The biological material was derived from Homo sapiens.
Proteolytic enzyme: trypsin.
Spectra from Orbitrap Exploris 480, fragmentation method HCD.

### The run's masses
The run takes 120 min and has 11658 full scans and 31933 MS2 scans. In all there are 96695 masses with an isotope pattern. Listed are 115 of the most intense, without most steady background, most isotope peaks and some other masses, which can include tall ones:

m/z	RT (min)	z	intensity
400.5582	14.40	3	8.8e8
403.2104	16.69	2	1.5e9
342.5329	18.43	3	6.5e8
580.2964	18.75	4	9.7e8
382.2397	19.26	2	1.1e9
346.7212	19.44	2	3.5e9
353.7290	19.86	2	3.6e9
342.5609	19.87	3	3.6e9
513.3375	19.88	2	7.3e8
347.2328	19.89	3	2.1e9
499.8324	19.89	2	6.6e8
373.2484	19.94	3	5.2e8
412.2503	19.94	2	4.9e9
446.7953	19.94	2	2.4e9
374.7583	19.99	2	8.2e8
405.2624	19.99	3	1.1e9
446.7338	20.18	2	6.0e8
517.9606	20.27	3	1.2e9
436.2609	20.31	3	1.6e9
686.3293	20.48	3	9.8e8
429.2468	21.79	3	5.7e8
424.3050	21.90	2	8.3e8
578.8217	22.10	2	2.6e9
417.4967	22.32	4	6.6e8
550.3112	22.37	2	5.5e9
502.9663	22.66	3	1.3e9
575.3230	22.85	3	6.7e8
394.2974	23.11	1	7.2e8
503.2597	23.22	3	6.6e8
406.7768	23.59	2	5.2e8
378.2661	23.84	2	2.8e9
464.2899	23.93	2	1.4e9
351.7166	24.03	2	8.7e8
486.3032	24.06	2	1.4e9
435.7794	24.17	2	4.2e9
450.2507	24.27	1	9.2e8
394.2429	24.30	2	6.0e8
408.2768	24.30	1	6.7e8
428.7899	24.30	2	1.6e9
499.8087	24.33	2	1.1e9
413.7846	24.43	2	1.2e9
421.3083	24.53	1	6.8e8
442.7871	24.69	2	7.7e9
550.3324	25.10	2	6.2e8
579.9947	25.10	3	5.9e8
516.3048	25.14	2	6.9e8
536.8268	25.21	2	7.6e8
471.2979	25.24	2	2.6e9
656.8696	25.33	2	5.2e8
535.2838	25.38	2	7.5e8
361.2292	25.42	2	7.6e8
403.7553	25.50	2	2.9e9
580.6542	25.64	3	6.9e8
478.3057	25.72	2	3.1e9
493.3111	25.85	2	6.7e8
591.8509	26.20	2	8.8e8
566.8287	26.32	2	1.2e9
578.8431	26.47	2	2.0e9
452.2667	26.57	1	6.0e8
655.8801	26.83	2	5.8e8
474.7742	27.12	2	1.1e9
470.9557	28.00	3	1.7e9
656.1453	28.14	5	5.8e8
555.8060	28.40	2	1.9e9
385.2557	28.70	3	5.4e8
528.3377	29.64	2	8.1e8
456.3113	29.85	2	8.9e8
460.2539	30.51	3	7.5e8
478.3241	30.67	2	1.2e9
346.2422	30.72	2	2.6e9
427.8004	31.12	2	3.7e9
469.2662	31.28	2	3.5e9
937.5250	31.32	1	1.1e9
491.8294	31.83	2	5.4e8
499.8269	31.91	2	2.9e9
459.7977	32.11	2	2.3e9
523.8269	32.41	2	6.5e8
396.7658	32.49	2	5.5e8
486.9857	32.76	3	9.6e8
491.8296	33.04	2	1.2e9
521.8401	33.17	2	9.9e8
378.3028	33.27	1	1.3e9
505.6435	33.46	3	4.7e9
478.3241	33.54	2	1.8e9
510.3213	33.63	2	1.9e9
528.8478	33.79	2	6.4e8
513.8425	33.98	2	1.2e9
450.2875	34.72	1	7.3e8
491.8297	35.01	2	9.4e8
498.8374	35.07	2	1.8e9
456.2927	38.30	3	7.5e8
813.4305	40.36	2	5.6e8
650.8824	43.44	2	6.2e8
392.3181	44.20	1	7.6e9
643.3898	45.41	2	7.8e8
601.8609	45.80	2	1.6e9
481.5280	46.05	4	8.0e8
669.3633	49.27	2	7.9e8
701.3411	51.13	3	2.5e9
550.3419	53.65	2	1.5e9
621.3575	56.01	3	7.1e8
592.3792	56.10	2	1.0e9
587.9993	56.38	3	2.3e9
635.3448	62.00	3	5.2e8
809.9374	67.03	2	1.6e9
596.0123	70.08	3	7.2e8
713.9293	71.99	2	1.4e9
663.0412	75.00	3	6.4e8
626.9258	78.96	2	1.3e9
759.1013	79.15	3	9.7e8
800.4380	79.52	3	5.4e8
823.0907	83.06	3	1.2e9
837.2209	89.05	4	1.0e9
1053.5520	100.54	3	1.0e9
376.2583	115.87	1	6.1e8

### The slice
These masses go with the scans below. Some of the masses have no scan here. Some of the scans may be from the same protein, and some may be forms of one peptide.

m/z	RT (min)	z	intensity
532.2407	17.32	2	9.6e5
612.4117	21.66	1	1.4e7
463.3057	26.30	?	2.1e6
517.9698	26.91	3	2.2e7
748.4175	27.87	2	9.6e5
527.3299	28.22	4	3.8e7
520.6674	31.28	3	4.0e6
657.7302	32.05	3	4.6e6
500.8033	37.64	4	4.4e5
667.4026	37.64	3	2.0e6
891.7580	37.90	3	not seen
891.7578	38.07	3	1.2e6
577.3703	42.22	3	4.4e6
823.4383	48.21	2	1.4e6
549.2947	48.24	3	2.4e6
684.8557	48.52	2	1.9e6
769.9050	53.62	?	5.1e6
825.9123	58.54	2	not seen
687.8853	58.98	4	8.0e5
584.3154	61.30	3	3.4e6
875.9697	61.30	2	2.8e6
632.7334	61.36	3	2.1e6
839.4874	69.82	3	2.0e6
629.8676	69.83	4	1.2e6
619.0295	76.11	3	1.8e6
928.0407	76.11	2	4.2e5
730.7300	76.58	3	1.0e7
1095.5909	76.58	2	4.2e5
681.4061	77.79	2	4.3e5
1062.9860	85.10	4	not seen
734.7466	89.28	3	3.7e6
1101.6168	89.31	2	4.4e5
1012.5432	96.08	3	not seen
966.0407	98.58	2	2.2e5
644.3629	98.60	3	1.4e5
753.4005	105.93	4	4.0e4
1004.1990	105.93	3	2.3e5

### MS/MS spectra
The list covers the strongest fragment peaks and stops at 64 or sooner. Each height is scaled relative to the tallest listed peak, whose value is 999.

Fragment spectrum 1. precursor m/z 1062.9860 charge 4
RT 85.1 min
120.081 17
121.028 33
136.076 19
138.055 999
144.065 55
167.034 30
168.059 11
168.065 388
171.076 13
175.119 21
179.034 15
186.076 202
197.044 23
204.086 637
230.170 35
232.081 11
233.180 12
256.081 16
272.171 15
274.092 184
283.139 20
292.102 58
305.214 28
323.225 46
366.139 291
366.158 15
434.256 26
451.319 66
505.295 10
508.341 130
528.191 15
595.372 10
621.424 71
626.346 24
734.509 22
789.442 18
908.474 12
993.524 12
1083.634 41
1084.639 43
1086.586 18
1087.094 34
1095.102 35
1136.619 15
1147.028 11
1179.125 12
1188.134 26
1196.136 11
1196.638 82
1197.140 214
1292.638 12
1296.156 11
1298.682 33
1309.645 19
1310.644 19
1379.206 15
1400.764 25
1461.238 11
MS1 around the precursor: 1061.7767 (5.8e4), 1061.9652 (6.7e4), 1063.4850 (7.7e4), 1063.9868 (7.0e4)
Fragment assignments: 136.076: imm Y; 138.055: HexNAc fragment oxonium; 144.065: HexNAc fragment oxonium; 168.065: HexNAc-2H2O oxonium; 186.076: HexNAc-H2O oxonium; 204.086: HexNAc oxonium; 274.092: NeuAc-H2O oxonium; 292.102: NeuAc oxonium; 305.214: tag ion; 366.139: HexHexNAc oxonium; 434.256: b_1; 451.319: y_1; 505.295: b_2; 508.341: y_2; 528.191: Hex2HexNAc oxonium; 621.424: y_3; 734.509: y_4; 789.442: b_5; 1083.634: y_7; 1084.639: y_7 isotope; 1095.102: Y0²⁺; 1196.638: Y1²⁺; 1197.140: Y1²⁺ isotope; 1379.206: Y3²⁺; 1400.764: y_10
Ranking: {"(tmtpro)-EAGNITTDGYEILGK(tmtpro) carrying about 2060 Da of N-glycan of unsettled composition": "90%"}
Source protein: Collagen alpha-1(XII) chain (COL12A1, Q99715)

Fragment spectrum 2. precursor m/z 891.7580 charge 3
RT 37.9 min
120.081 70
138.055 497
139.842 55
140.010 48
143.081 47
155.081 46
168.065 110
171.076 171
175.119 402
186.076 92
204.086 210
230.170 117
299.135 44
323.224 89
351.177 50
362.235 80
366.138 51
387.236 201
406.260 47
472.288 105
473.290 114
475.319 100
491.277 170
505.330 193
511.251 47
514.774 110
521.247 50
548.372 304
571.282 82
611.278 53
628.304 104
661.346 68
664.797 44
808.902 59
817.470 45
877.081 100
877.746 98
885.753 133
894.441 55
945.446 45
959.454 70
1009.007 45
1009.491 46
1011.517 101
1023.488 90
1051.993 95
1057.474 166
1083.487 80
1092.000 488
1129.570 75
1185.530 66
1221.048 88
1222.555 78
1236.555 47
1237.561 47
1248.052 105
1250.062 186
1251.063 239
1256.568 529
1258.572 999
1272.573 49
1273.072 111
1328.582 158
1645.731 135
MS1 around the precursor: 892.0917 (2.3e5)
Fragment assignments: 120.081: imm F; 175.119: y_1; 362.235: b_1; 491.277: b_2; 514.774: b_8²⁺; 571.282: y_5; 611.278: y_6-NH3; 628.304: y_6; 661.346: b_4; 664.797: y_13²⁺; 808.902: b_14²⁺; 885.753: precursor-H2O³⁺; 959.454: b_17²⁺; 1011.517: b_8-NH3; 1023.488: b_18²⁺; 1051.993: b_19²⁺; 1057.474: y_10; 1083.487: y_22-NH3²⁺; 1092.000: y_22²⁺; 1328.582: y_13; 1645.731: y_16
Ranking: {"(tmtpro)-GEP(ox)GPGGRP(ox)GFP(ox)GTP(ox)GMQGPP(ox)GER": "25%", "(tmtpro)-GEP(ox)GPGGRP(ox)GFP(ox)GTPGM(ox)QGPP(ox)GER": "10%"}
Source protein: Collagen alpha-1(XII) chain (COL12A1, Q99715), if the peptide is right

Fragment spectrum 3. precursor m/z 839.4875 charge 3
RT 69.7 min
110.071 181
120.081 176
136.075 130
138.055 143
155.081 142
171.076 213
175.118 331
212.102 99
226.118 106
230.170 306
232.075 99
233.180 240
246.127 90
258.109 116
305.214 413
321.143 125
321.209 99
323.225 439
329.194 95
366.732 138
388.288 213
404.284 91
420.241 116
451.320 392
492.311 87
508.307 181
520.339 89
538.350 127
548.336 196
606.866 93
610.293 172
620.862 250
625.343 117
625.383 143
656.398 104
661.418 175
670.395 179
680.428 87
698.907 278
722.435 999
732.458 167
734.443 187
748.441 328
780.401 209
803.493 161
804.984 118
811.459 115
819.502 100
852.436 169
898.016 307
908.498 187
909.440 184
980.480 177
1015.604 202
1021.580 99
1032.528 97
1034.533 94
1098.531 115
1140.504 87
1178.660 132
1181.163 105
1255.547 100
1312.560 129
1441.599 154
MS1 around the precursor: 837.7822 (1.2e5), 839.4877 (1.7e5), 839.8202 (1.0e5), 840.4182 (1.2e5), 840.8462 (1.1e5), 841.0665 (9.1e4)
Fragment assignments: 136.075: imm Y; 305.214: tag ion; 420.241: b_1; 451.320: y_1; 508.307: b_3²⁺; 520.339: y_2-H2O; 538.350: y_2; 620.862: b_5²⁺; 625.383: y_3; 670.395: b_6²⁺; 698.907: b_7²⁺; 722.435: y_4; 748.441: b_8²⁺; 804.984: b_9²⁺; 898.016: b_11²⁺; 908.498: y_6; 1015.604: b_3; 1021.580: y_7
Ranking: {"(tmtpro)-DYK(tmtpro)PQVGVIADPSSK(tmtpro)": "99%"}
Source protein: Collagen alpha-1(XII) chain (COL12A1, Q99715)

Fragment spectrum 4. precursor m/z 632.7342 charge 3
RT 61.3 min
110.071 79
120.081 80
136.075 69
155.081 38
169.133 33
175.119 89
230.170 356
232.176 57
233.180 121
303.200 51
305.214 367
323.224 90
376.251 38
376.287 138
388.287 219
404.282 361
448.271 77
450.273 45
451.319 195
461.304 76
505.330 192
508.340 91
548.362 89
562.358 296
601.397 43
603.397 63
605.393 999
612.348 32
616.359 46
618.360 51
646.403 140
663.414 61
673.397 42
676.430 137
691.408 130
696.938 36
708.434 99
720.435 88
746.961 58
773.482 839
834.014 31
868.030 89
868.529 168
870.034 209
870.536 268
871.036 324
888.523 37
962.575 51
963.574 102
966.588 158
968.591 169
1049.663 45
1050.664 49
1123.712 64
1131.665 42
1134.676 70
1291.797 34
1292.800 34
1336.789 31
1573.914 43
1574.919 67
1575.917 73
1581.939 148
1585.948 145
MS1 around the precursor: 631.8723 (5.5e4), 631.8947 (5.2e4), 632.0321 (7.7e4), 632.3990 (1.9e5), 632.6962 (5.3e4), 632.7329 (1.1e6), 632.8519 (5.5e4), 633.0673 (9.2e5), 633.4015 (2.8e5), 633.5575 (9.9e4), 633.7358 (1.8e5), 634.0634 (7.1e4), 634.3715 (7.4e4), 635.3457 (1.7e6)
Fragment assignments: 155.081: internal PG; 303.200: y_3²⁺; 305.214: tag ion; 376.287: a_1; 404.282: b_1; 451.319: y_1; 505.330: b_2; 508.340: y_2; 562.358: b_4²⁺; 601.397: internal K(tmtpro)PA; 603.397: y_6²⁺; 605.393: y_3; 646.403: b_6²⁺; 663.414: a_3; 673.397: b_3-H2O; 676.430: y_4; 691.408: b_3; 720.435: internal TWK(tmtpro); 746.961: y_8²⁺; 773.482: y_5; 1123.712: b_4; 1291.797: b_6; 1292.800: b_6 isotope
Ranking: {"(tmtpro)-VTWK(tmtpro)PAPGK(tmtpro)": "99%"}
Source protein: Collagen alpha-1(XII) chain (COL12A1, Q99715)

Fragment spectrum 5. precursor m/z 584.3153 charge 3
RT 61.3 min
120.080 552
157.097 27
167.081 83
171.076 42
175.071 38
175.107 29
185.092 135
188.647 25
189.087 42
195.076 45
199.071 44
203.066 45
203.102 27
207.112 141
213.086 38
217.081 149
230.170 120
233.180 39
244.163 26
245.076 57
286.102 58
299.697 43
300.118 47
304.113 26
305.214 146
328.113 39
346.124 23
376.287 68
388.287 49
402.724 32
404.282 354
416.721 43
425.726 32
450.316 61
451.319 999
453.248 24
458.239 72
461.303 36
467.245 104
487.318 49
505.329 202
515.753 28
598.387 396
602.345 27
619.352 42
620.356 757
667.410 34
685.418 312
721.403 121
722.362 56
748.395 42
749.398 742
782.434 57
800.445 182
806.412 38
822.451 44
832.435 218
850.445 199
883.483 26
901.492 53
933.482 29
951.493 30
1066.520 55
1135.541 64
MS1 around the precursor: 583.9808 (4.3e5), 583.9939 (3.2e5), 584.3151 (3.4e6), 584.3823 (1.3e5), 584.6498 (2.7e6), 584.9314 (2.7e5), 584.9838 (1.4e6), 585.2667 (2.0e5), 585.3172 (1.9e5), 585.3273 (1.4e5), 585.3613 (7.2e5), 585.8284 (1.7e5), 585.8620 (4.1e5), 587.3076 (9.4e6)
Fragment assignments: 120.080: imm F; 175.071: internal DS-CO; 175.107: internal TT-CO; 185.092: internal TT-H2O; 189.087: internal TD-CO; 199.071: internal TD-H2O; 203.066: internal DS; 203.102: internal TT; 217.081: internal TD; 245.076: internal DE; 286.102: internal TDS-H2O; 299.697: y_2²⁺; 304.113: internal TDS; 305.214: tag ion; 328.113: internal TDE-H2O; 346.124: internal TDE; 376.287: a_1; 404.282: b_1; 451.319: y_1; 487.318: b_2-H2O; 505.329: b_2; 598.387: y_2; 602.345: b_3-H2O; 620.356: b_3; 667.410: y_3-H2O; 685.418: y_3; 721.403: a_4; 749.398: b_4; 782.434: y_4-H2O; 800.445: y_4; 822.451: a_5; 832.435: b_5-H2O; 850.445: b_5; 883.483: y_5-H2O; 901.492: y_5; 933.482: b_6-H2O; 951.493: b_6; 1066.520: b_7; 1135.541: b_8-H2O
Ranking: {"(tmtpro)-VTDETTDSFK(tmtpro)": "99%"}
Source protein: Collagen alpha-1(XII) chain (COL12A1, Q99715)

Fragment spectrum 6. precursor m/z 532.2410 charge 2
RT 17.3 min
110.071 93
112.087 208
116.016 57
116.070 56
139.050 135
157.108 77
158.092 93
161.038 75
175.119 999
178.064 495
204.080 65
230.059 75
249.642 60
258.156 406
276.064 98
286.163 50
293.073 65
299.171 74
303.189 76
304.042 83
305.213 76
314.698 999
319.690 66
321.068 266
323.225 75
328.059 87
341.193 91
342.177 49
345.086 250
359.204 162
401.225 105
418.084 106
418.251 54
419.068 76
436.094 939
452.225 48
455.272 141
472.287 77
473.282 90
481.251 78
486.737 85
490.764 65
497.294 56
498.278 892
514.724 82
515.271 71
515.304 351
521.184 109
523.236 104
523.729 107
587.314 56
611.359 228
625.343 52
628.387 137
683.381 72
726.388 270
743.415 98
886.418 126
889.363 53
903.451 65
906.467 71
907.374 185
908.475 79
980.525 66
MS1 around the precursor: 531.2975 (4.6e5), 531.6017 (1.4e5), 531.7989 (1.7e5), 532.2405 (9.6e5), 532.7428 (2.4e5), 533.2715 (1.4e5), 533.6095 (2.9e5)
Fragment assignments: 112.087: imm R-NH3; 157.108: y_1-H2O; 158.092: y_1-NH3; 175.119: y_1; 249.642: y_4-NH3²⁺; 258.156: y_4²⁺; 276.064: internal C(cam)D; 293.073: a_2; 314.698: y_5²⁺; 321.068: b_2; 341.193: internal PSR; 401.225: y_3-NH3; 418.084: b_3-H2O; 418.251: y_3; 436.094: b_3; 452.225: y_7²⁺; 497.294: y_4-H2O; 498.278: y_4-NH3; 515.304: y_4; 523.236: precursor-H2O²⁺; 523.729: precursor-NH3²⁺; 611.359: y_5-NH3; 628.387: y_5; 726.388: y_6-NH3; 743.415: y_6; 886.418: y_7-NH3; 889.363: b_7; 903.451: y_7
Ranking: {"C(cam)C(cam)DIPSRR": "99%"}
Source protein: Collagen alpha-1(XII) chain (COL12A1, Q99715)

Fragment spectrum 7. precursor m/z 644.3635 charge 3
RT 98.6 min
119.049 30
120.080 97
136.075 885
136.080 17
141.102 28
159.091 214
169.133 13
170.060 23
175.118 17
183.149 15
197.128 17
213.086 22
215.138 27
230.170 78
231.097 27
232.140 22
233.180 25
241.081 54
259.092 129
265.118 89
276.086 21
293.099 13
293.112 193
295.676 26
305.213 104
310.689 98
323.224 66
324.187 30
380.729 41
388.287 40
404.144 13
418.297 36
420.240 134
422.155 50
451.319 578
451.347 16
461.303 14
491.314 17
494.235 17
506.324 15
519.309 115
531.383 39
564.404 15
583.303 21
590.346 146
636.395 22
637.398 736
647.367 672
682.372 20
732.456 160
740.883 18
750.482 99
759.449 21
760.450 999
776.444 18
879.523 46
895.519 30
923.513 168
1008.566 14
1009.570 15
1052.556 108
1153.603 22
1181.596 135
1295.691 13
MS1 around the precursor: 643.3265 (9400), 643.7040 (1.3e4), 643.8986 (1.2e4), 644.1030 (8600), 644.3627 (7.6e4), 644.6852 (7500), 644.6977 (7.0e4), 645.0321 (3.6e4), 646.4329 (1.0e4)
Fragment assignments: 136.075: imm Y; 159.091: imm W; 231.097: internal EE-CO; 241.081: internal EE-H2O; 259.092: internal EE; 265.118: internal YE-CO; 293.112: internal YE; 305.213: tag ion; 310.689: y_2-NH3²⁺; 404.144: internal YEE-H2O; 420.240: b_1; 422.155: internal YEE; 451.319: y_1; 491.314: a_2; 519.309: b_2; 590.346: b_3; 637.398: y_2; 647.367: b_4; 732.456: a_5; 750.482: y_3; 760.450: b_5; 879.523: y_4; 895.519: a_6; 923.513: b_6; 1008.566: y_5; 1009.570: y_5 isotope; 1052.556: b_7; 1153.603: a_8; 1181.596: b_8
Ranking: {"(tmtpro)-DVAGLYEEIWK(tmtpro)": "99%"}
Source protein: MAM domain-containing protein 2 (MAMDC2, Q7Z304)

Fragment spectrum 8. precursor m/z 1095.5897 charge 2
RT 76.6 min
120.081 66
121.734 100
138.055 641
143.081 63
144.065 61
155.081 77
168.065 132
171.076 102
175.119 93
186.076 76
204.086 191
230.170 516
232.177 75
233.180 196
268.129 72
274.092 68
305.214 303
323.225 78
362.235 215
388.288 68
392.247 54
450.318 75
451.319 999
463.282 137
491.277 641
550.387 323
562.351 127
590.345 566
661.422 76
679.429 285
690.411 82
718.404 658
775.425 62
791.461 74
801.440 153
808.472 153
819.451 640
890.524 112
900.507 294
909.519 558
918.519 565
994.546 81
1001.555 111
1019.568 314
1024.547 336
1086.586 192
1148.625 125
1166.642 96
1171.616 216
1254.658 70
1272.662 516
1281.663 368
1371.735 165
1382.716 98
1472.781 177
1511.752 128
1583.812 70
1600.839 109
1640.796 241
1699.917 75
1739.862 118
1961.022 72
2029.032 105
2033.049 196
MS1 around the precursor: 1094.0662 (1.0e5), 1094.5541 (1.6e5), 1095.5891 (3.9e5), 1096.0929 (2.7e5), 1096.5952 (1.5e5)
Fragment assignments: 120.081: imm F; 305.214: tag ion; 362.235: b_1; 451.319: y_1; 463.282: a_2; 491.277: b_2; 550.387: y_2; 562.351: a_3; 590.345: b_3; 661.422: y_3-H2O; 679.429: y_3; 690.411: a_4; 718.404: b_4; 791.461: a_5; 801.440: b_5-H2O; 808.472: y_4; 819.451: b_5; 890.524: a_6; 900.507: b_6-H2O; 909.519: y_5; 918.519: b_6; 1001.555: b_7-H2O; 1019.568: b_7; 1024.547: y_6; 1086.586: precursor-H2O²⁺; 1148.625: b_8-H2O; 1166.642: b_8; 1171.616: y_7; 1254.658: y_8-H2O; 1272.662: y_8; 1281.663: b_9; 1371.735: y_9; 1382.716: b_10; 1472.781: y_10; 1511.752: b_11; 1583.812: y_11-NH3; 1600.839: y_11; 1640.796: b_12; 1699.917: y_12; 1739.862: b_13
Ranking: {"(tmtpro)-GEVQTVTFDTEEVK(tmtpro)": "99%"}
Source protein: Collagen alpha-1(XII) chain (COL12A1, Q99715)

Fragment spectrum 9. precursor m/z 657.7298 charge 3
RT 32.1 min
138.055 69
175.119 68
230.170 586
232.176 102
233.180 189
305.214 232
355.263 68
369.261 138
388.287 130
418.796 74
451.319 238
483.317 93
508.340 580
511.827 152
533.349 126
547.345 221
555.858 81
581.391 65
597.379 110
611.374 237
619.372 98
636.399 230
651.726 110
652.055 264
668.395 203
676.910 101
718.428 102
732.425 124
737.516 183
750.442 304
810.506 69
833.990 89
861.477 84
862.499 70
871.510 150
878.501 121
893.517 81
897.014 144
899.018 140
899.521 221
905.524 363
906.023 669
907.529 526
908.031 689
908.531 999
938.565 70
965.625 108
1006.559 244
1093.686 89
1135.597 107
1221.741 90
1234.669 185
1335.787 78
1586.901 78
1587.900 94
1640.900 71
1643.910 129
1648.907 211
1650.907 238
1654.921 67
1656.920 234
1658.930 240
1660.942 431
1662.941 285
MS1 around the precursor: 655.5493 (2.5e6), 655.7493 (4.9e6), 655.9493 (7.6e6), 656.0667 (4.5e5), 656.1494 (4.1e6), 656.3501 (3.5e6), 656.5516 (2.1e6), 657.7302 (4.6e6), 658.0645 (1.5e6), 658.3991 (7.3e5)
Fragment assignments: 305.214: tag ion; 369.261: b_1²⁺; 418.796: b_2²⁺; 451.319: y_1; 483.317: b_3²⁺; 508.340: y_2; 511.827: b_4²⁺; 547.345: b_5²⁺; 611.374: b_6²⁺; 619.372: y_3-NH3; 636.399: y_3; 651.726: precursor-H2O³⁺; 652.055: precursor-NH3³⁺; 668.395: b_7²⁺; 732.425: b_8²⁺; 737.516: b_1; 750.442: y_4; 861.477: y_5-NH3; 878.501: y_5; 965.625: b_3; 1006.559: y_7; 1093.686: b_5; 1135.597: y_8; 1221.741: b_6; 1234.669: y_9; 1335.787: b_7
Ranking: {"(tmtpro)-K(tmtpro)VEGAQNQGK(tmtpro)": "99%"}
Source protein: Ribosome-binding protein 1 (RRBP1, Q9P2E9)

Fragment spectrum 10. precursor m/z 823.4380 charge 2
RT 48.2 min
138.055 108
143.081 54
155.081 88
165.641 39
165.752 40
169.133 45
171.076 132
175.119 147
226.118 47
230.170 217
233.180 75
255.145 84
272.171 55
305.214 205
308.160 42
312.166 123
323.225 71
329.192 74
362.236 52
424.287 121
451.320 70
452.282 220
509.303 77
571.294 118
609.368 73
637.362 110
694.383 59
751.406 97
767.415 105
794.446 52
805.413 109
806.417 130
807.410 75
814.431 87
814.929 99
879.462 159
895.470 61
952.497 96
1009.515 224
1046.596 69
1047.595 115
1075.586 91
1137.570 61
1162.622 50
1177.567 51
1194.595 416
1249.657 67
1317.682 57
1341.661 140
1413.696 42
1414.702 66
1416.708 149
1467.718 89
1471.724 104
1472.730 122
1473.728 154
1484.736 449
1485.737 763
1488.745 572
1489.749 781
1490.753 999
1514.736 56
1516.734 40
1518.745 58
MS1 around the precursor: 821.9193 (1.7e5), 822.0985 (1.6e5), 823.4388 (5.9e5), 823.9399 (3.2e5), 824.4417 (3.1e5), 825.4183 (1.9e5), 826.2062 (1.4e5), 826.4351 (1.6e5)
Fragment assignments: 175.119: y_1; 226.118: internal AGP; 255.145: y_2-NH3; 272.171: y_2; 305.214: tag ion; 312.166: y_3-NH3; 329.192: y_3; 424.287: a_1; 452.282: b_1; 509.303: b_2; 571.294: y_6; 609.368: a_3; 637.362: b_3; 694.383: b_4; 751.406: b_5; 767.415: y_8; 805.413: b_6-NH3; 807.410: y_9-NH3; 814.431: precursor-H2O²⁺; 814.929: precursor-NH3²⁺; 879.462: b_7; 895.470: y_10; 952.497: y_11; 1009.515: y_12; 1047.595: a_9; 1075.586: b_9; 1137.570: y_13; 1177.567: y_14-NH3; 1194.595: y_14; 1317.682: b_12
Ranking: {"(tmtpro)-FGQGGAGPVGGQGPR": "99%"}
Source protein: Splicing factor, proline- and glutamine-rich (SFPQ, P23246)

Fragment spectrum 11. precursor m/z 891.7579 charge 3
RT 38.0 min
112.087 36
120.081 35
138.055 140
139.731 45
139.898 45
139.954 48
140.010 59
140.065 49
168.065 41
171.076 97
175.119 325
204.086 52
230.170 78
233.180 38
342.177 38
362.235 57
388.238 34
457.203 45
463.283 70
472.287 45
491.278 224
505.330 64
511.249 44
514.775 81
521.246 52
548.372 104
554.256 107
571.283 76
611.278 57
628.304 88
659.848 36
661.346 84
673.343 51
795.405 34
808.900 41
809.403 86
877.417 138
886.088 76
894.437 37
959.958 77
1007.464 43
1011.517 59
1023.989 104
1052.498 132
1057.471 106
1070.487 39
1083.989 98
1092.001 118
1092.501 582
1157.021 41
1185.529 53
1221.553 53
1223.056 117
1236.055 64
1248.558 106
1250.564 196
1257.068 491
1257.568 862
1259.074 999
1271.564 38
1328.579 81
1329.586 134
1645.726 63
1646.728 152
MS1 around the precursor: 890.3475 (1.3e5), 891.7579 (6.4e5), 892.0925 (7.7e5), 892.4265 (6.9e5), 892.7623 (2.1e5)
Fragment assignments: 112.087: imm R-NH3; 120.081: imm F; 175.119: y_1; 362.235: b_1; 457.203: y_4-NH3; 463.283: a_2; 491.278: b_2; 514.775: b_8²⁺; 554.256: y_5-NH3; 571.283: y_5; 611.278: y_6-NH3; 628.304: y_6; 661.346: b_4; 673.343: b_11²⁺; 808.900: b_14²⁺; 886.088: precursor-NH3³⁺; 1011.517: b_8-NH3; 1057.471: y_10; 1092.001: y_22²⁺; 1328.579: y_13; 1645.726: y_16
Ranking: {"(tmtpro)-GEP(ox)GPGGRP(ox)GFP(ox)GTP(ox)GMQGPP(ox)GER": "25%", "(tmtpro)-GEP(ox)GPGGRP(ox)GFP(ox)GTPGM(ox)QGPP(ox)GER": "10%"}
Source protein: Collagen alpha-1(XII) chain (COL12A1, Q99715), if the peptide is right

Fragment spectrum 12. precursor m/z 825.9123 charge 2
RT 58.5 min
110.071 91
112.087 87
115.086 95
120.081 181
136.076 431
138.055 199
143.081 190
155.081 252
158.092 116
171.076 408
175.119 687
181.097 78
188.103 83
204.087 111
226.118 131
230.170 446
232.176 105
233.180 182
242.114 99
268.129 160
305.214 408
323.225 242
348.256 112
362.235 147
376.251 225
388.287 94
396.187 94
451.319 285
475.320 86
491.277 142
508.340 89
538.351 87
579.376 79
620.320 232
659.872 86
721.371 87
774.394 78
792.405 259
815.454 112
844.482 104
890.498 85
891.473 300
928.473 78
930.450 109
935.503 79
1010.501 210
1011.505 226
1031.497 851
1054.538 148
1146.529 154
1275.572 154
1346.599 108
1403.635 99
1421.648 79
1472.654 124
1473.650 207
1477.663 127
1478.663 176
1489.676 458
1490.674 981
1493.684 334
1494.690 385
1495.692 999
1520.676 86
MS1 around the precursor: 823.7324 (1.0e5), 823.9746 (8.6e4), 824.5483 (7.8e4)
Fragment assignments: 112.087: imm R-NH3; 136.076: imm Y; 158.092: y_1-NH3; 175.119: y_1; 305.214: tag ion; 348.256: a_1; 376.251: b_1; 620.320: b_3; 721.371: b_4; 774.394: b_5-H2O; 792.405: b_5; 891.473: b_6; 930.450: y_7; 1031.497: y_8; 1054.538: b_7; 1146.529: y_9; 1275.572: y_10
Ranking: {"(tmtpro)-AEDTAVYYC(cam)VR": "90%"}
Source protein: Probable non-functional immunoglobulin heavy variable 3-35 (IGHV3-35, A0A0C4DH35)

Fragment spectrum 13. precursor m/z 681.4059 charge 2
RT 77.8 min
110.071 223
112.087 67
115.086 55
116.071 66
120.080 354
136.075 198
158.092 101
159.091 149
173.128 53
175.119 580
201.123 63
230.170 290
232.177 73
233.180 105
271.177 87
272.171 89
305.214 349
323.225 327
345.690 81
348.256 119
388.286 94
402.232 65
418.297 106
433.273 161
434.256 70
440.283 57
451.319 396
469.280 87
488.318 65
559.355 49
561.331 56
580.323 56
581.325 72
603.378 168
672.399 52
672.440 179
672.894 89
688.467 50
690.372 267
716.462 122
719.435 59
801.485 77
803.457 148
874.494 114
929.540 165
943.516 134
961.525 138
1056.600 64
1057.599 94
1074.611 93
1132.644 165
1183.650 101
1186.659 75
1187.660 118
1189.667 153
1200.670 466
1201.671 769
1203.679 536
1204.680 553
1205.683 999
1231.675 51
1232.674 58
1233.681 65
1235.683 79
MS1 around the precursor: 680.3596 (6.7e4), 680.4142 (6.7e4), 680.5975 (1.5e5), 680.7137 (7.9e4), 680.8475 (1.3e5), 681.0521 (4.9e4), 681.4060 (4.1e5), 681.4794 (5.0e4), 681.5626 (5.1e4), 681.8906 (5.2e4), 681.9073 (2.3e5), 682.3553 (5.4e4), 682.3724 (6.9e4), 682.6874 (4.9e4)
Fragment assignments: 112.087: imm R-NH3; 158.092: y_1-NH3; 175.119: y_1; 271.177: y_2-NH3; 305.214: tag ion; 433.273: b_1; 488.318: y_4; 559.355: y_5; 561.331: b_2; 672.399: precursor-H2O²⁺; 672.440: y_6; 672.894: precursor-NH3²⁺; 690.372: b_3; 801.485: y_7; 803.457: b_4; 874.494: b_5; 929.540: y_8; 943.516: b_6-H2O; 961.525: b_6; 1056.600: b_7-H2O; 1074.611: b_7
Ranking: {"(tmtpro)-QQELASLLR": "99%"}
Source protein: Pre-B-cell leukemia transcription factor-interacting protein 1 (PBXIP1, Q96AQ6)

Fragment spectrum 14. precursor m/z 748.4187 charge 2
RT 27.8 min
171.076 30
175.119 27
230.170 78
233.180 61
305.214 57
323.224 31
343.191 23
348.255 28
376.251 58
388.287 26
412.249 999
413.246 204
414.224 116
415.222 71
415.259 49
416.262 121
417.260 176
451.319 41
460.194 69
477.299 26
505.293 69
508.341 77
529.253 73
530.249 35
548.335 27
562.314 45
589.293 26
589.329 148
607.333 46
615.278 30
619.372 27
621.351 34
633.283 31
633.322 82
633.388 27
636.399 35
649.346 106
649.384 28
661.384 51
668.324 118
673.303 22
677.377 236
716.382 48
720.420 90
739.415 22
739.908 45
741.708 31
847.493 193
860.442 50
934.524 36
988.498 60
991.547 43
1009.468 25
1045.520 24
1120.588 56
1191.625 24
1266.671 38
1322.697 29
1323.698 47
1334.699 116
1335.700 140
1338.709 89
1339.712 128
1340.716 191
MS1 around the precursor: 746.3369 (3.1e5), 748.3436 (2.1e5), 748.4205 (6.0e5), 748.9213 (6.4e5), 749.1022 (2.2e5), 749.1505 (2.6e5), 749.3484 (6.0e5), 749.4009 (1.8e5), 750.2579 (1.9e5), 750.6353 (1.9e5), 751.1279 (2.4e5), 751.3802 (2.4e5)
Fragment assignments: 305.214: tag ion; 348.255: a_1; 376.251: b_1; 451.319: y_1; 477.299: a_2; 505.293: b_2; 508.341: y_2; 562.314: b_3; 619.372: y_3-NH3; 621.351: a_4; 636.399: y_3; 649.346: b_4; 739.415: precursor-H2O²⁺; 739.908: precursor-NH3²⁺; 847.493: y_5; 860.442: b_6; 934.524: y_6; 988.498: b_7; 991.547: y_7; 1045.520: b_8; 1120.588: y_8
Ranking: {"(tmtpro)-AEGSPNQGK(tmtpro)": "99%"}
Source protein: Ribosome-binding protein 1 (RRBP1, Q9P2E9)

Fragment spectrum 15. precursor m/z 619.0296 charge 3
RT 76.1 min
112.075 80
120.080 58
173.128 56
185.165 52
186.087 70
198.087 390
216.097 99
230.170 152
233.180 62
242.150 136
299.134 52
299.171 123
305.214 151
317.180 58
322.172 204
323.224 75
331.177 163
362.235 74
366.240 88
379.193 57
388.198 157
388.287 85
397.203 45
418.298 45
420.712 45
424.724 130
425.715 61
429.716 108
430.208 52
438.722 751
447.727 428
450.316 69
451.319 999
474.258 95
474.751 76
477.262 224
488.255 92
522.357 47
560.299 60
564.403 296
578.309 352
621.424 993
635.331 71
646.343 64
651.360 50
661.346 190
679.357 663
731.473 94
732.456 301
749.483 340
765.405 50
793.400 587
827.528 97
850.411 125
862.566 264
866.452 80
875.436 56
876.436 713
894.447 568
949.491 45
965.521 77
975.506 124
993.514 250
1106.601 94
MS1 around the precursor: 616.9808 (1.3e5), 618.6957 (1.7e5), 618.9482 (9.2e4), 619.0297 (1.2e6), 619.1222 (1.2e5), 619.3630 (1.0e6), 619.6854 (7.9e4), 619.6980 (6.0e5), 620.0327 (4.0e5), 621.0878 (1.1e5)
Fragment assignments: 186.087: internal QG; 198.087: internal TN-H2O; 216.097: internal TN; 242.150: internal LQ; 299.171: internal LQG; 305.214: tag ion; 362.235: b_1; 451.319: y_1; 477.262: b_2; 560.299: b_3-H2O; 564.403: y_2; 578.309: b_3; 621.424: y_3; 651.360: a_4; 661.346: b_4-H2O; 679.357: b_4; 731.473: y_4-H2O; 732.456: y_4-NH3; 749.483: y_4; 765.405: a_5; 793.400: b_5; 862.566: y_5; 866.452: a_6; 876.436: b_6-H2O; 894.447: b_6; 965.521: a_7; 975.506: b_7-H2O; 993.514: b_7; 1106.601: b_8
Ranking: {"(tmtpro)-GDTTNTVLQGLK(tmtpro)": "99%"}
Source protein: Collagen alpha-1(XII) chain (COL12A1, Q99715)

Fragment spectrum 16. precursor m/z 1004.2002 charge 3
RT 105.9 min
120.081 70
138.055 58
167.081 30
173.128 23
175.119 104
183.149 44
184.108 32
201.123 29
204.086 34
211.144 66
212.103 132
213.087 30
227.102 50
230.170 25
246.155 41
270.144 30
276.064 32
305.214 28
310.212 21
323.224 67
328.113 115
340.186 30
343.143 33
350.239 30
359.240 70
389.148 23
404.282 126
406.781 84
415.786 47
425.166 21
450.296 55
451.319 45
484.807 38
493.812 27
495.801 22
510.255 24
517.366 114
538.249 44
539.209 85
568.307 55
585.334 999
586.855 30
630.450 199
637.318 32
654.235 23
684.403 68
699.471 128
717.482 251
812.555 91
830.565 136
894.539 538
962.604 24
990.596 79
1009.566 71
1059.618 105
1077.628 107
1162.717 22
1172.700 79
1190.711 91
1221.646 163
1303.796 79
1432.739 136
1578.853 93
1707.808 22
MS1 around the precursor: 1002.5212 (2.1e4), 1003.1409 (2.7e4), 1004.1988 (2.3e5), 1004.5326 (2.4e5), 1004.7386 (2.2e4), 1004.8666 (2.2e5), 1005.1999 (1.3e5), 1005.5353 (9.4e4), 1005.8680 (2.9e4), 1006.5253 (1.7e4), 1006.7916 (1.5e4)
Fragment assignments: 173.128: internal LS-CO; 175.119: y_1; 183.149: internal PL-CO; 184.108: internal PN-CO; 201.123: internal LS; 211.144: internal PL; 212.103: internal PN; 213.087: internal DP; 227.102: internal PE; 246.155: y_2; 276.064: internal C(cam)D; 305.214: tag ion; 310.212: internal PLV; 328.113: internal PDD; 340.186: internal PEI; 359.240: y_3; 389.148: internal LC(cam)D; 404.282: b_1; 425.166: internal PDDP; 517.366: b_2; 538.249: internal PDDPL; 539.209: internal PNPDD; 568.307: y_5-NH3; 585.334: y_5; 630.450: b_3; 637.318: internal PDDPLV; 684.403: y_6; 699.471: b_4-H2O; 717.482: b_4; 812.555: b_5-H2O; 830.565: b_5; 894.539: y_8; 962.604: a_6; 990.596: b_6; 1009.566: y_9; 1059.618: b_7-H2O; 1077.628: b_7; 1162.717: a_8; 1172.700: b_8-H2O; 1190.711: b_8; 1221.646: y_11; 1303.796: b_9; 1432.739: y_13; 1578.853: b_11; 1707.808: y_15
Ranking: {"(tmtpro)-VLLSIC(cam)SLLC(cam)DPNPDDPLVPEIAR": "99%"}
Source protein: Ubiquitin-conjugating enzyme E2 D2 (UBE2D2, P62837) (or a close relative)

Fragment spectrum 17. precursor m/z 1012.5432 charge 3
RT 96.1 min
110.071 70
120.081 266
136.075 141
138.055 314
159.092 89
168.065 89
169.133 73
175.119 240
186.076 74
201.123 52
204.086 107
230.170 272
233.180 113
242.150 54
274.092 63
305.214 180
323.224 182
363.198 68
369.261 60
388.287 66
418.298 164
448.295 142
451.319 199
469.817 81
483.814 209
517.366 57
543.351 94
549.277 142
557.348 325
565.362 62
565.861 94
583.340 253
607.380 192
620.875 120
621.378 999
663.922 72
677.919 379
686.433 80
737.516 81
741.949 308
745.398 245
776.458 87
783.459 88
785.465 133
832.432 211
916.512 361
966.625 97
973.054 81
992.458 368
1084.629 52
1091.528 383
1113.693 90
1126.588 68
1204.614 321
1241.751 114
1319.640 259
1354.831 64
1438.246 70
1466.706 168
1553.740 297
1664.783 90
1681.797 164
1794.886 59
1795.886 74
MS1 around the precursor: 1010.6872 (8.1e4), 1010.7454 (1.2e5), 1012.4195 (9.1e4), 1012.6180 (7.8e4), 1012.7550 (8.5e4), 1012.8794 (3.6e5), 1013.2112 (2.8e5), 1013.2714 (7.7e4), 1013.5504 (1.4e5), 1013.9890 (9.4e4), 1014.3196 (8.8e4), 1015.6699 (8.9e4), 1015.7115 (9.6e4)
Fragment assignments: 120.081: imm F; 159.092: imm W; 175.119: y_1; 242.150: internal QI; 305.214: tag ion; 363.198: y_3; 369.261: b_1²⁺; 448.295: b_3²⁺; 483.814: b_4²⁺; 549.277: y_4; 557.348: b_5²⁺; 621.378: b_6²⁺; 677.919: b_7²⁺; 737.516: b_1; 741.949: b_8²⁺; 745.398: y_6; 776.458: b_9-H2O²⁺; 785.465: b_9²⁺; 832.432: y_7; 916.512: b_11²⁺; 966.625: b_4; 973.054: b_12²⁺; 992.458: y_8; 1091.528: y_9; 1113.693: b_5; 1204.614: y_10; 1241.751: b_6; 1319.640: y_11; 1354.831: b_7; 1466.706: y_12; 1553.740: y_13; 1664.783: y_14-NH3; 1681.797: y_14; 1794.886: y_15; 1795.886: y_15 isotope
Ranking: {"(tmtpro)-K(tmtpro)SAAFQIQSFDIVC(cam)SPVWTSR": "99%"}
Source protein: Collagen alpha-1(XII) chain (COL12A1, Q99715)

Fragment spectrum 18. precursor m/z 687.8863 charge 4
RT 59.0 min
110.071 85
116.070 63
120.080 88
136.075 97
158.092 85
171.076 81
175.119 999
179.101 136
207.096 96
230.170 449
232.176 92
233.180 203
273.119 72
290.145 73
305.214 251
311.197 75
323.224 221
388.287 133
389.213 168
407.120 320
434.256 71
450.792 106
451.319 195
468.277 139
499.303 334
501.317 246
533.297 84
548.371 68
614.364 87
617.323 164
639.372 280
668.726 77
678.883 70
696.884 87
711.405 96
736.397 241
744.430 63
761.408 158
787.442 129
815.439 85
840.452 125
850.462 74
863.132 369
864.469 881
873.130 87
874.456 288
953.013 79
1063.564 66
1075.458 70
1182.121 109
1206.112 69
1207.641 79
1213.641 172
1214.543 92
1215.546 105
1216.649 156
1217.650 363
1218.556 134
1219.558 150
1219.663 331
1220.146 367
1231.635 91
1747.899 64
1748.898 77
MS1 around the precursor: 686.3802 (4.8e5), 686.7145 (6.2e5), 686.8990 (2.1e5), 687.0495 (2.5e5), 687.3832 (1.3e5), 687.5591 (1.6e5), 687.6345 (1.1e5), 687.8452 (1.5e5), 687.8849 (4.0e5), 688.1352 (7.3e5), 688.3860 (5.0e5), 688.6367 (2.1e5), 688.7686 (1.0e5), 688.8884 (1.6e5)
Fragment assignments: 136.075: imm Y; 158.092: y_1-NH3; 175.119: y_1; 273.119: y_2-NH3; 290.145: y_2; 305.214: tag ion; 389.213: y_3; 450.792: b_2²⁺; 468.277: b_1; 501.317: b_3²⁺; 614.364: b_5²⁺; 617.323: y_5; 639.372: y_8²⁺; 678.883: b_6²⁺; 696.884: y_9²⁺; 711.405: b_10³⁺; 736.397: b_7²⁺; 744.430: b_11³⁺; 761.408: y_10²⁺; 787.442: b_12³⁺; 874.456: y_12²⁺; 1747.899: y_12; 1748.898: y_12 isotope
Ranking: {"(tmtpro)-YK(tmtpro)TPEEDVK(tmtpro)EVEVDR": "99%"}
Source protein: Collagen alpha-1(XII) chain (COL12A1, Q99715)

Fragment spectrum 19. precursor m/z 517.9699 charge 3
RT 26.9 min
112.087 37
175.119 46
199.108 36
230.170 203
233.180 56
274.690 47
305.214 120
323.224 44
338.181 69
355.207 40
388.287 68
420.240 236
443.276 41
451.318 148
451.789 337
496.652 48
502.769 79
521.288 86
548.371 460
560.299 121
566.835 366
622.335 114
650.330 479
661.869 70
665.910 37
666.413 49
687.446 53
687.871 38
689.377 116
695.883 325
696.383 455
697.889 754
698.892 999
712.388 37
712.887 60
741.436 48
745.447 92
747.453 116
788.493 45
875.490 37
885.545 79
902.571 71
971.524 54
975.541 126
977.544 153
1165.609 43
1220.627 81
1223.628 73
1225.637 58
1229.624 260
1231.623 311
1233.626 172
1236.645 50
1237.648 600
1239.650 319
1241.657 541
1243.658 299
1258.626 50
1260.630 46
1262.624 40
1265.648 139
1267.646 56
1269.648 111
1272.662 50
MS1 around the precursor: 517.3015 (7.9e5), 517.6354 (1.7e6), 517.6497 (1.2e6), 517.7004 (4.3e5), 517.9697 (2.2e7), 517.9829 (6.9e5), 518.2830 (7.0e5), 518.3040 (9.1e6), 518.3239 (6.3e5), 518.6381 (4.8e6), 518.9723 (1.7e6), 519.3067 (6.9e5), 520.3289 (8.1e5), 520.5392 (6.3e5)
Fragment assignments: 112.087: imm R-NH3; 274.690: y_2²⁺; 305.214: tag ion; 355.207: internal PTR; 420.240: b_1; 443.276: y_5-NH3²⁺; 451.318: y_1; 451.789: y_5²⁺; 502.769: b_6²⁺; 521.288: b_2; 548.371: y_2; 566.835: y_7²⁺; 622.335: a_3; 650.330: b_3; 687.446: y_3-NH3; 788.493: y_4-NH3; 885.545: y_5-NH3; 902.571: y_5
Ranking: {"(tmtpro)-DTEPTRPK(tmtpro)": "95%"}
Source protein: Collagen alpha-1(XII) chain (COL12A1, Q99715)

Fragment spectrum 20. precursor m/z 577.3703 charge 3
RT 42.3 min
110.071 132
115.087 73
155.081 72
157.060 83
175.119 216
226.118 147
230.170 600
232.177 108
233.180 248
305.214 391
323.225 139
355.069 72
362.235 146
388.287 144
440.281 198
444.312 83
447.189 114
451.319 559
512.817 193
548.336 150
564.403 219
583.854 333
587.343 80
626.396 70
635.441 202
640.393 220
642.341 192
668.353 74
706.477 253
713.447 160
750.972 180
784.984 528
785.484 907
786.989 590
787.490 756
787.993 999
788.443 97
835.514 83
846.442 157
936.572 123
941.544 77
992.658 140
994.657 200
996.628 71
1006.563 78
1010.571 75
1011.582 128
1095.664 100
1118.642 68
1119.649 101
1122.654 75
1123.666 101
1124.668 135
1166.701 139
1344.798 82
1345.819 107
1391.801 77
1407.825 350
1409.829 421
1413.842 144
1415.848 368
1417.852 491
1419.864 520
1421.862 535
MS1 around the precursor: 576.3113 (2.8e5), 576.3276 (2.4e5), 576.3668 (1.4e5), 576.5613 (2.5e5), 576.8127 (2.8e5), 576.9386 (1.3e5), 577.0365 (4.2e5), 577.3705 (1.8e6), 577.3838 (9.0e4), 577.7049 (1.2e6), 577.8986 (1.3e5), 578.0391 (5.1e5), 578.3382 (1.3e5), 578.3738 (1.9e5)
Fragment assignments: 305.214: tag ion; 362.235: b_1; 451.319: y_1; 512.817: b_4²⁺; 548.336: b_5²⁺; 564.403: y_2; 583.854: b_6²⁺; 635.441: y_3; 640.393: b_7²⁺; 706.477: y_4; 835.514: y_5; 936.572: y_6; 1095.664: b_5; 1166.701: b_6
Ranking: {"(tmtpro)-GK(tmtpro)TEAAIK(tmtpro)": "99%"}
Source protein: Protein Niban 1 (NIBAN1, Q9BZQ8)

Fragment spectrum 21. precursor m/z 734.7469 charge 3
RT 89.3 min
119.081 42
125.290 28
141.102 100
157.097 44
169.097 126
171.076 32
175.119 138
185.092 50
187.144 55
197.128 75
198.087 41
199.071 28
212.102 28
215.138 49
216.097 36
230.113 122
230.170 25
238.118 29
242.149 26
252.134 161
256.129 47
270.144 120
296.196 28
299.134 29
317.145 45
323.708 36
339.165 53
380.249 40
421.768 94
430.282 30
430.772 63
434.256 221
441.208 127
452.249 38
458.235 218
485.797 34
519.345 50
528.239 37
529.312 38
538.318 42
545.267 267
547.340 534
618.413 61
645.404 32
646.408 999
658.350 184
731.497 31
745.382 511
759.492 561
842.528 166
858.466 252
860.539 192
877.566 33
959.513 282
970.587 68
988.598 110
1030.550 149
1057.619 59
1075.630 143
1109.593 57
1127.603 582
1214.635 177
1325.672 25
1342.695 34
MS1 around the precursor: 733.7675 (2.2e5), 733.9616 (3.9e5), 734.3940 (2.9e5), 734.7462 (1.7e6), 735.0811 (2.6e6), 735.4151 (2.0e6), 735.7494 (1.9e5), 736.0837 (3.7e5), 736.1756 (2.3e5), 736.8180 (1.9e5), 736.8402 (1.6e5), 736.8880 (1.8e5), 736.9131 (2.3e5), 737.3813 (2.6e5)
Fragment assignments: 141.102: internal PA-CO; 157.097: internal SP-CO; 169.097: internal PA; 175.119: y_1; 185.092: internal SP; 187.144: internal LT-CO; 197.128: internal LT-H2O; 198.087: internal QS-H2O; 212.102: internal TQ-H2O; 215.138: internal LT; 216.097: internal QS; 230.113: internal TQ; 238.118: internal SPA-H2O; 252.134: internal PAT-H2O; 256.129: internal SPA; 270.144: internal PAT; 299.134: internal TQS-H2O; 317.145: internal TQS; 434.256: b_1; 441.208: y_4-NH3; 458.235: y_4; 519.345: a_2; 528.239: y_5-NH3; 545.267: y_5; 547.340: b_2; 618.413: a_3; 646.408: b_3; 658.350: y_6; 731.497: a_4; 745.382: y_7; 759.492: b_4; 842.528: b_5-H2O; 858.466: y_8; 860.539: b_5; 959.513: y_9; 970.587: b_6-H2O; 988.598: b_6; 1030.550: y_10; 1057.619: b_7-H2O; 1075.630: b_7; 1109.593: y_11-H2O; 1127.603: y_11; 1214.635: y_12; 1325.672: y_13-NH3; 1342.695: y_13
Ranking: {"(tmtpro)-EIVLTQSPATLSLSPGER": "99%"}
Source protein: Immunoglobulin kappa variable 3D-20 (IGKV3D-20, A0A0C4DH25) (or a close relative)

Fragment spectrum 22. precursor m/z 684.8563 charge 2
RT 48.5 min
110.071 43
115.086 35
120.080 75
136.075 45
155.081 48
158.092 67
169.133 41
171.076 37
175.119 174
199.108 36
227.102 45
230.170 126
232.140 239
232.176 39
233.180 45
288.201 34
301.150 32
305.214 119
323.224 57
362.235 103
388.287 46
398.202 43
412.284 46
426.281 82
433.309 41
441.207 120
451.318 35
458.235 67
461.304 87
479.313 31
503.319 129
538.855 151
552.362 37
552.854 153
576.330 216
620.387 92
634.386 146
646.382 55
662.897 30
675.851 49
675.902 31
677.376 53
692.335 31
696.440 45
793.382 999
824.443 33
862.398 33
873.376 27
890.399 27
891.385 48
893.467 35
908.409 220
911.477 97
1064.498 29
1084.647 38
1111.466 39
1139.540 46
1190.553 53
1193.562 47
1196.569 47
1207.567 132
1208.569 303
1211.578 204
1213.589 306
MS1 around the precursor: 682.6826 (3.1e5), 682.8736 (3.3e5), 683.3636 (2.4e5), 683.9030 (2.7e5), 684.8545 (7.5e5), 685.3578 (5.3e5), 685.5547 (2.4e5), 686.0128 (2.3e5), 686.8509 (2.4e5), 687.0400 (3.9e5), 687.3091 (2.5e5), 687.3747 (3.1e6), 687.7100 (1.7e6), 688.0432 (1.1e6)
Fragment assignments: 120.080: imm F; 158.092: y_1-NH3; 175.119: y_1; 199.108: internal PE-CO; 227.102: internal PE; 232.140: y_2; 305.214: tag ion; 362.235: b_1; 433.309: a_2; 441.207: y_4-NH3; 458.235: y_4; 461.304: b_2; 576.330: b_3; 675.851: precursor-H2O²⁺; 677.376: b_4; 692.335: y_6; 793.382: y_7; 824.443: b_5; 890.399: y_8-H2O; 891.385: y_8-NH3; 893.467: b_6-H2O; 908.409: y_8; 911.477: b_6
Ranking: {"(tmtpro)-GVN(deam)TFSPEGR": "99%"}
Source protein: Proteasome subunit alpha type-5 (PSMA5, P28066)

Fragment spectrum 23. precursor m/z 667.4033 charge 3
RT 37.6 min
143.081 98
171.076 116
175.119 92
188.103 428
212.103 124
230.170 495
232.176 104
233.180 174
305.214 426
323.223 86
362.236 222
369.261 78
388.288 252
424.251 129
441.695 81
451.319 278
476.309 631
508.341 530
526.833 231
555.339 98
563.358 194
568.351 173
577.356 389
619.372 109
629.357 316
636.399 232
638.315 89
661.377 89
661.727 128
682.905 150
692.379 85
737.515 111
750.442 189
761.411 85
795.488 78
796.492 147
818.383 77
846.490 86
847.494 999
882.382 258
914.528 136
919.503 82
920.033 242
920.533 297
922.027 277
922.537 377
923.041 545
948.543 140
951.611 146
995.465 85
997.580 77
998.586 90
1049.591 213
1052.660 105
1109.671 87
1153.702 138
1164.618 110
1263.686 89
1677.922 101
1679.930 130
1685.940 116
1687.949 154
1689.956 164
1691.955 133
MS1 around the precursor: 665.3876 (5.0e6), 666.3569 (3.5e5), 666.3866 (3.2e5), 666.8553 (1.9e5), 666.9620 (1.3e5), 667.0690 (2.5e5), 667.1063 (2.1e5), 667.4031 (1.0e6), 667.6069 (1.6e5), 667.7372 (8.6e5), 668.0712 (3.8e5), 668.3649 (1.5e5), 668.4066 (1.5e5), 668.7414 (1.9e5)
Fragment assignments: 212.103: internal PN; 305.214: tag ion; 369.261: b_1²⁺; 424.251: y_5²⁺; 451.319: y_1; 476.309: b_3²⁺; 508.341: y_2; 526.833: b_4²⁺; 568.351: b_5-H2O²⁺; 577.356: b_5²⁺; 619.372: y_3-NH3; 636.399: y_3; 661.727: precursor-NH3³⁺; 682.905: b_7²⁺; 737.515: b_1; 750.442: y_4; 847.494: y_5; 948.543: y_6; 951.611: b_3; 1049.591: y_7; 1052.660: b_4; 1153.702: b_5; 1164.618: y_8; 1263.686: y_9
Ranking: {"(tmtpro)-K(tmtpro)VDTTPNQGK(tmtpro)": "99%"}
Source protein: Ribosome-binding protein 1 (RRBP1, Q9P2E9)

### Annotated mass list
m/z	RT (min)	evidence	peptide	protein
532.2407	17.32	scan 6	C(cam)C(cam)DIPSRR	COL12A1
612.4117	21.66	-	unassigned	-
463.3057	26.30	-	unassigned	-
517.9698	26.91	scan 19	(tmtpro)-DTEPTRPK(tmtpro)	COL12A1
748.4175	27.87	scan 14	(tmtpro)-AEGSPNQGK(tmtpro)	RRBP1
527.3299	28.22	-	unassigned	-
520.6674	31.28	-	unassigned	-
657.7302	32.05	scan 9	(tmtpro)-K(tmtpro)VEGAQNQGK(tmtpro)	RRBP1
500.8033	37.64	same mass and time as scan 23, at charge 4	(tmtpro)-K(tmtpro)VDTTPNQGK(tmtpro)	RRBP1
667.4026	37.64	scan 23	(tmtpro)-K(tmtpro)VDTTPNQGK(tmtpro)	RRBP1
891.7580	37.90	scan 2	(tmtpro)-GEP(ox)GPGGRP(ox)GFP(ox)GTP(ox)GMQGPP(ox)GER (only a guess)	COL12A1, if the peptide is right
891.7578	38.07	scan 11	(tmtpro)-GEP(ox)GPGGRP(ox)GFP(ox)GTP(ox)GMQGPP(ox)GER (only a guess)	COL12A1, if the peptide is right
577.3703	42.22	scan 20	(tmtpro)-GK(tmtpro)TEAAIK(tmtpro)	NIBAN1
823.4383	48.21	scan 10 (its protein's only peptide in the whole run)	(tmtpro)-FGQGGAGPVGGQGPR	SFPQ (rests on one peptide)
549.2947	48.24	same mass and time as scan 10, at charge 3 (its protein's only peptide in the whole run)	(tmtpro)-FGQGGAGPVGGQGPR	SFPQ (rests on one peptide)
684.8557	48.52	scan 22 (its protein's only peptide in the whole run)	(tmtpro)-GVN(deam)TFSPEGR	PSMA5 (rests on one peptide)
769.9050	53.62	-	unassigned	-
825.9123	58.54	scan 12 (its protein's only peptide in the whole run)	(tmtpro)-AEDTAVYYC(cam)VR	IGHV3-35 (rests on one peptide)
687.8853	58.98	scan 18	(tmtpro)-YK(tmtpro)TPEEDVK(tmtpro)EVEVDR	COL12A1
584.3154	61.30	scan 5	(tmtpro)-VTDETTDSFK(tmtpro)	COL12A1
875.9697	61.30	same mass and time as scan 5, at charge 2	(tmtpro)-VTDETTDSFK(tmtpro)	COL12A1
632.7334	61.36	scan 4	(tmtpro)-VTWK(tmtpro)PAPGK(tmtpro)	COL12A1
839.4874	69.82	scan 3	(tmtpro)-DYK(tmtpro)PQVGVIADPSSK(tmtpro)	COL12A1
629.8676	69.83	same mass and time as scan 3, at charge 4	(tmtpro)-DYK(tmtpro)PQVGVIADPSSK(tmtpro)	COL12A1
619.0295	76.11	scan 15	(tmtpro)-GDTTNTVLQGLK(tmtpro)	COL12A1
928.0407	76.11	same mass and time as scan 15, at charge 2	(tmtpro)-GDTTNTVLQGLK(tmtpro)	COL12A1
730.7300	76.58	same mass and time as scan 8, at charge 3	(tmtpro)-GEVQTVTFDTEEVK(tmtpro)	COL12A1
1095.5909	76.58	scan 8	(tmtpro)-GEVQTVTFDTEEVK(tmtpro)	COL12A1
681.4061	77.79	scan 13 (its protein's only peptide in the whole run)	(tmtpro)-QQELASLLR	PBXIP1 (rests on one peptide)
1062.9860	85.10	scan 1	(tmtpro)-EAGNITTDGYEILGK(tmtpro) with an N-glycan of about 2060 Da, composition not settled	COL12A1
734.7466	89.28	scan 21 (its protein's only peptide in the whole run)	(tmtpro)-EIVLTQSPATLSLSPGER	IGKV3D-20 (or a close relative) (rests on one peptide)
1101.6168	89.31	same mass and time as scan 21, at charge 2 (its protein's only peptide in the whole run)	(tmtpro)-EIVLTQSPATLSLSPGER	IGKV3D-20 (or a close relative) (rests on one peptide)
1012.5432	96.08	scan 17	(tmtpro)-K(tmtpro)SAAFQIQSFDIVC(cam)SPVWTSR	COL12A1
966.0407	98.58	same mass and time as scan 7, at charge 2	(tmtpro)-DVAGLYEEIWK(tmtpro)	MAMDC2
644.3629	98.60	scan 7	(tmtpro)-DVAGLYEEIWK(tmtpro)	MAMDC2
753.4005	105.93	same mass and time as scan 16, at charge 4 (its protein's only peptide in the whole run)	(tmtpro)-VLLSIC(cam)SLLC(cam)DPNPDDPLVPEIAR	UBE2D2 (or a close relative) (rests on one peptide)
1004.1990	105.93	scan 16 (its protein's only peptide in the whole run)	(tmtpro)-VLLSIC(cam)SLLC(cam)DPNPDDPLVPEIAR	UBE2D2 (or a close relative) (rests on one peptide)

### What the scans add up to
- Scans 1, 3, 4, 5, 6, 8, 15, 17, 18 and 19: 10 peptides of Collagen alpha-1(XII) chain (COL12A1, Q99715). These scans cover residues 731-740, 863-874, 1014-1022, 1512-1519, 1600-1614, 2603-2617, 2628-2641, 2676-2690, 2697-2717 and 2720-2727 of its 3063 residues. Scans 2 and 11 may belong here too.
- Scans 9, 14 and 23: 3 peptides of Ribosome-binding protein 1 (RRBP1, Q9P2E9). These scans cover residues 271-280, 301-310 and 580-588 of its 1410 residues.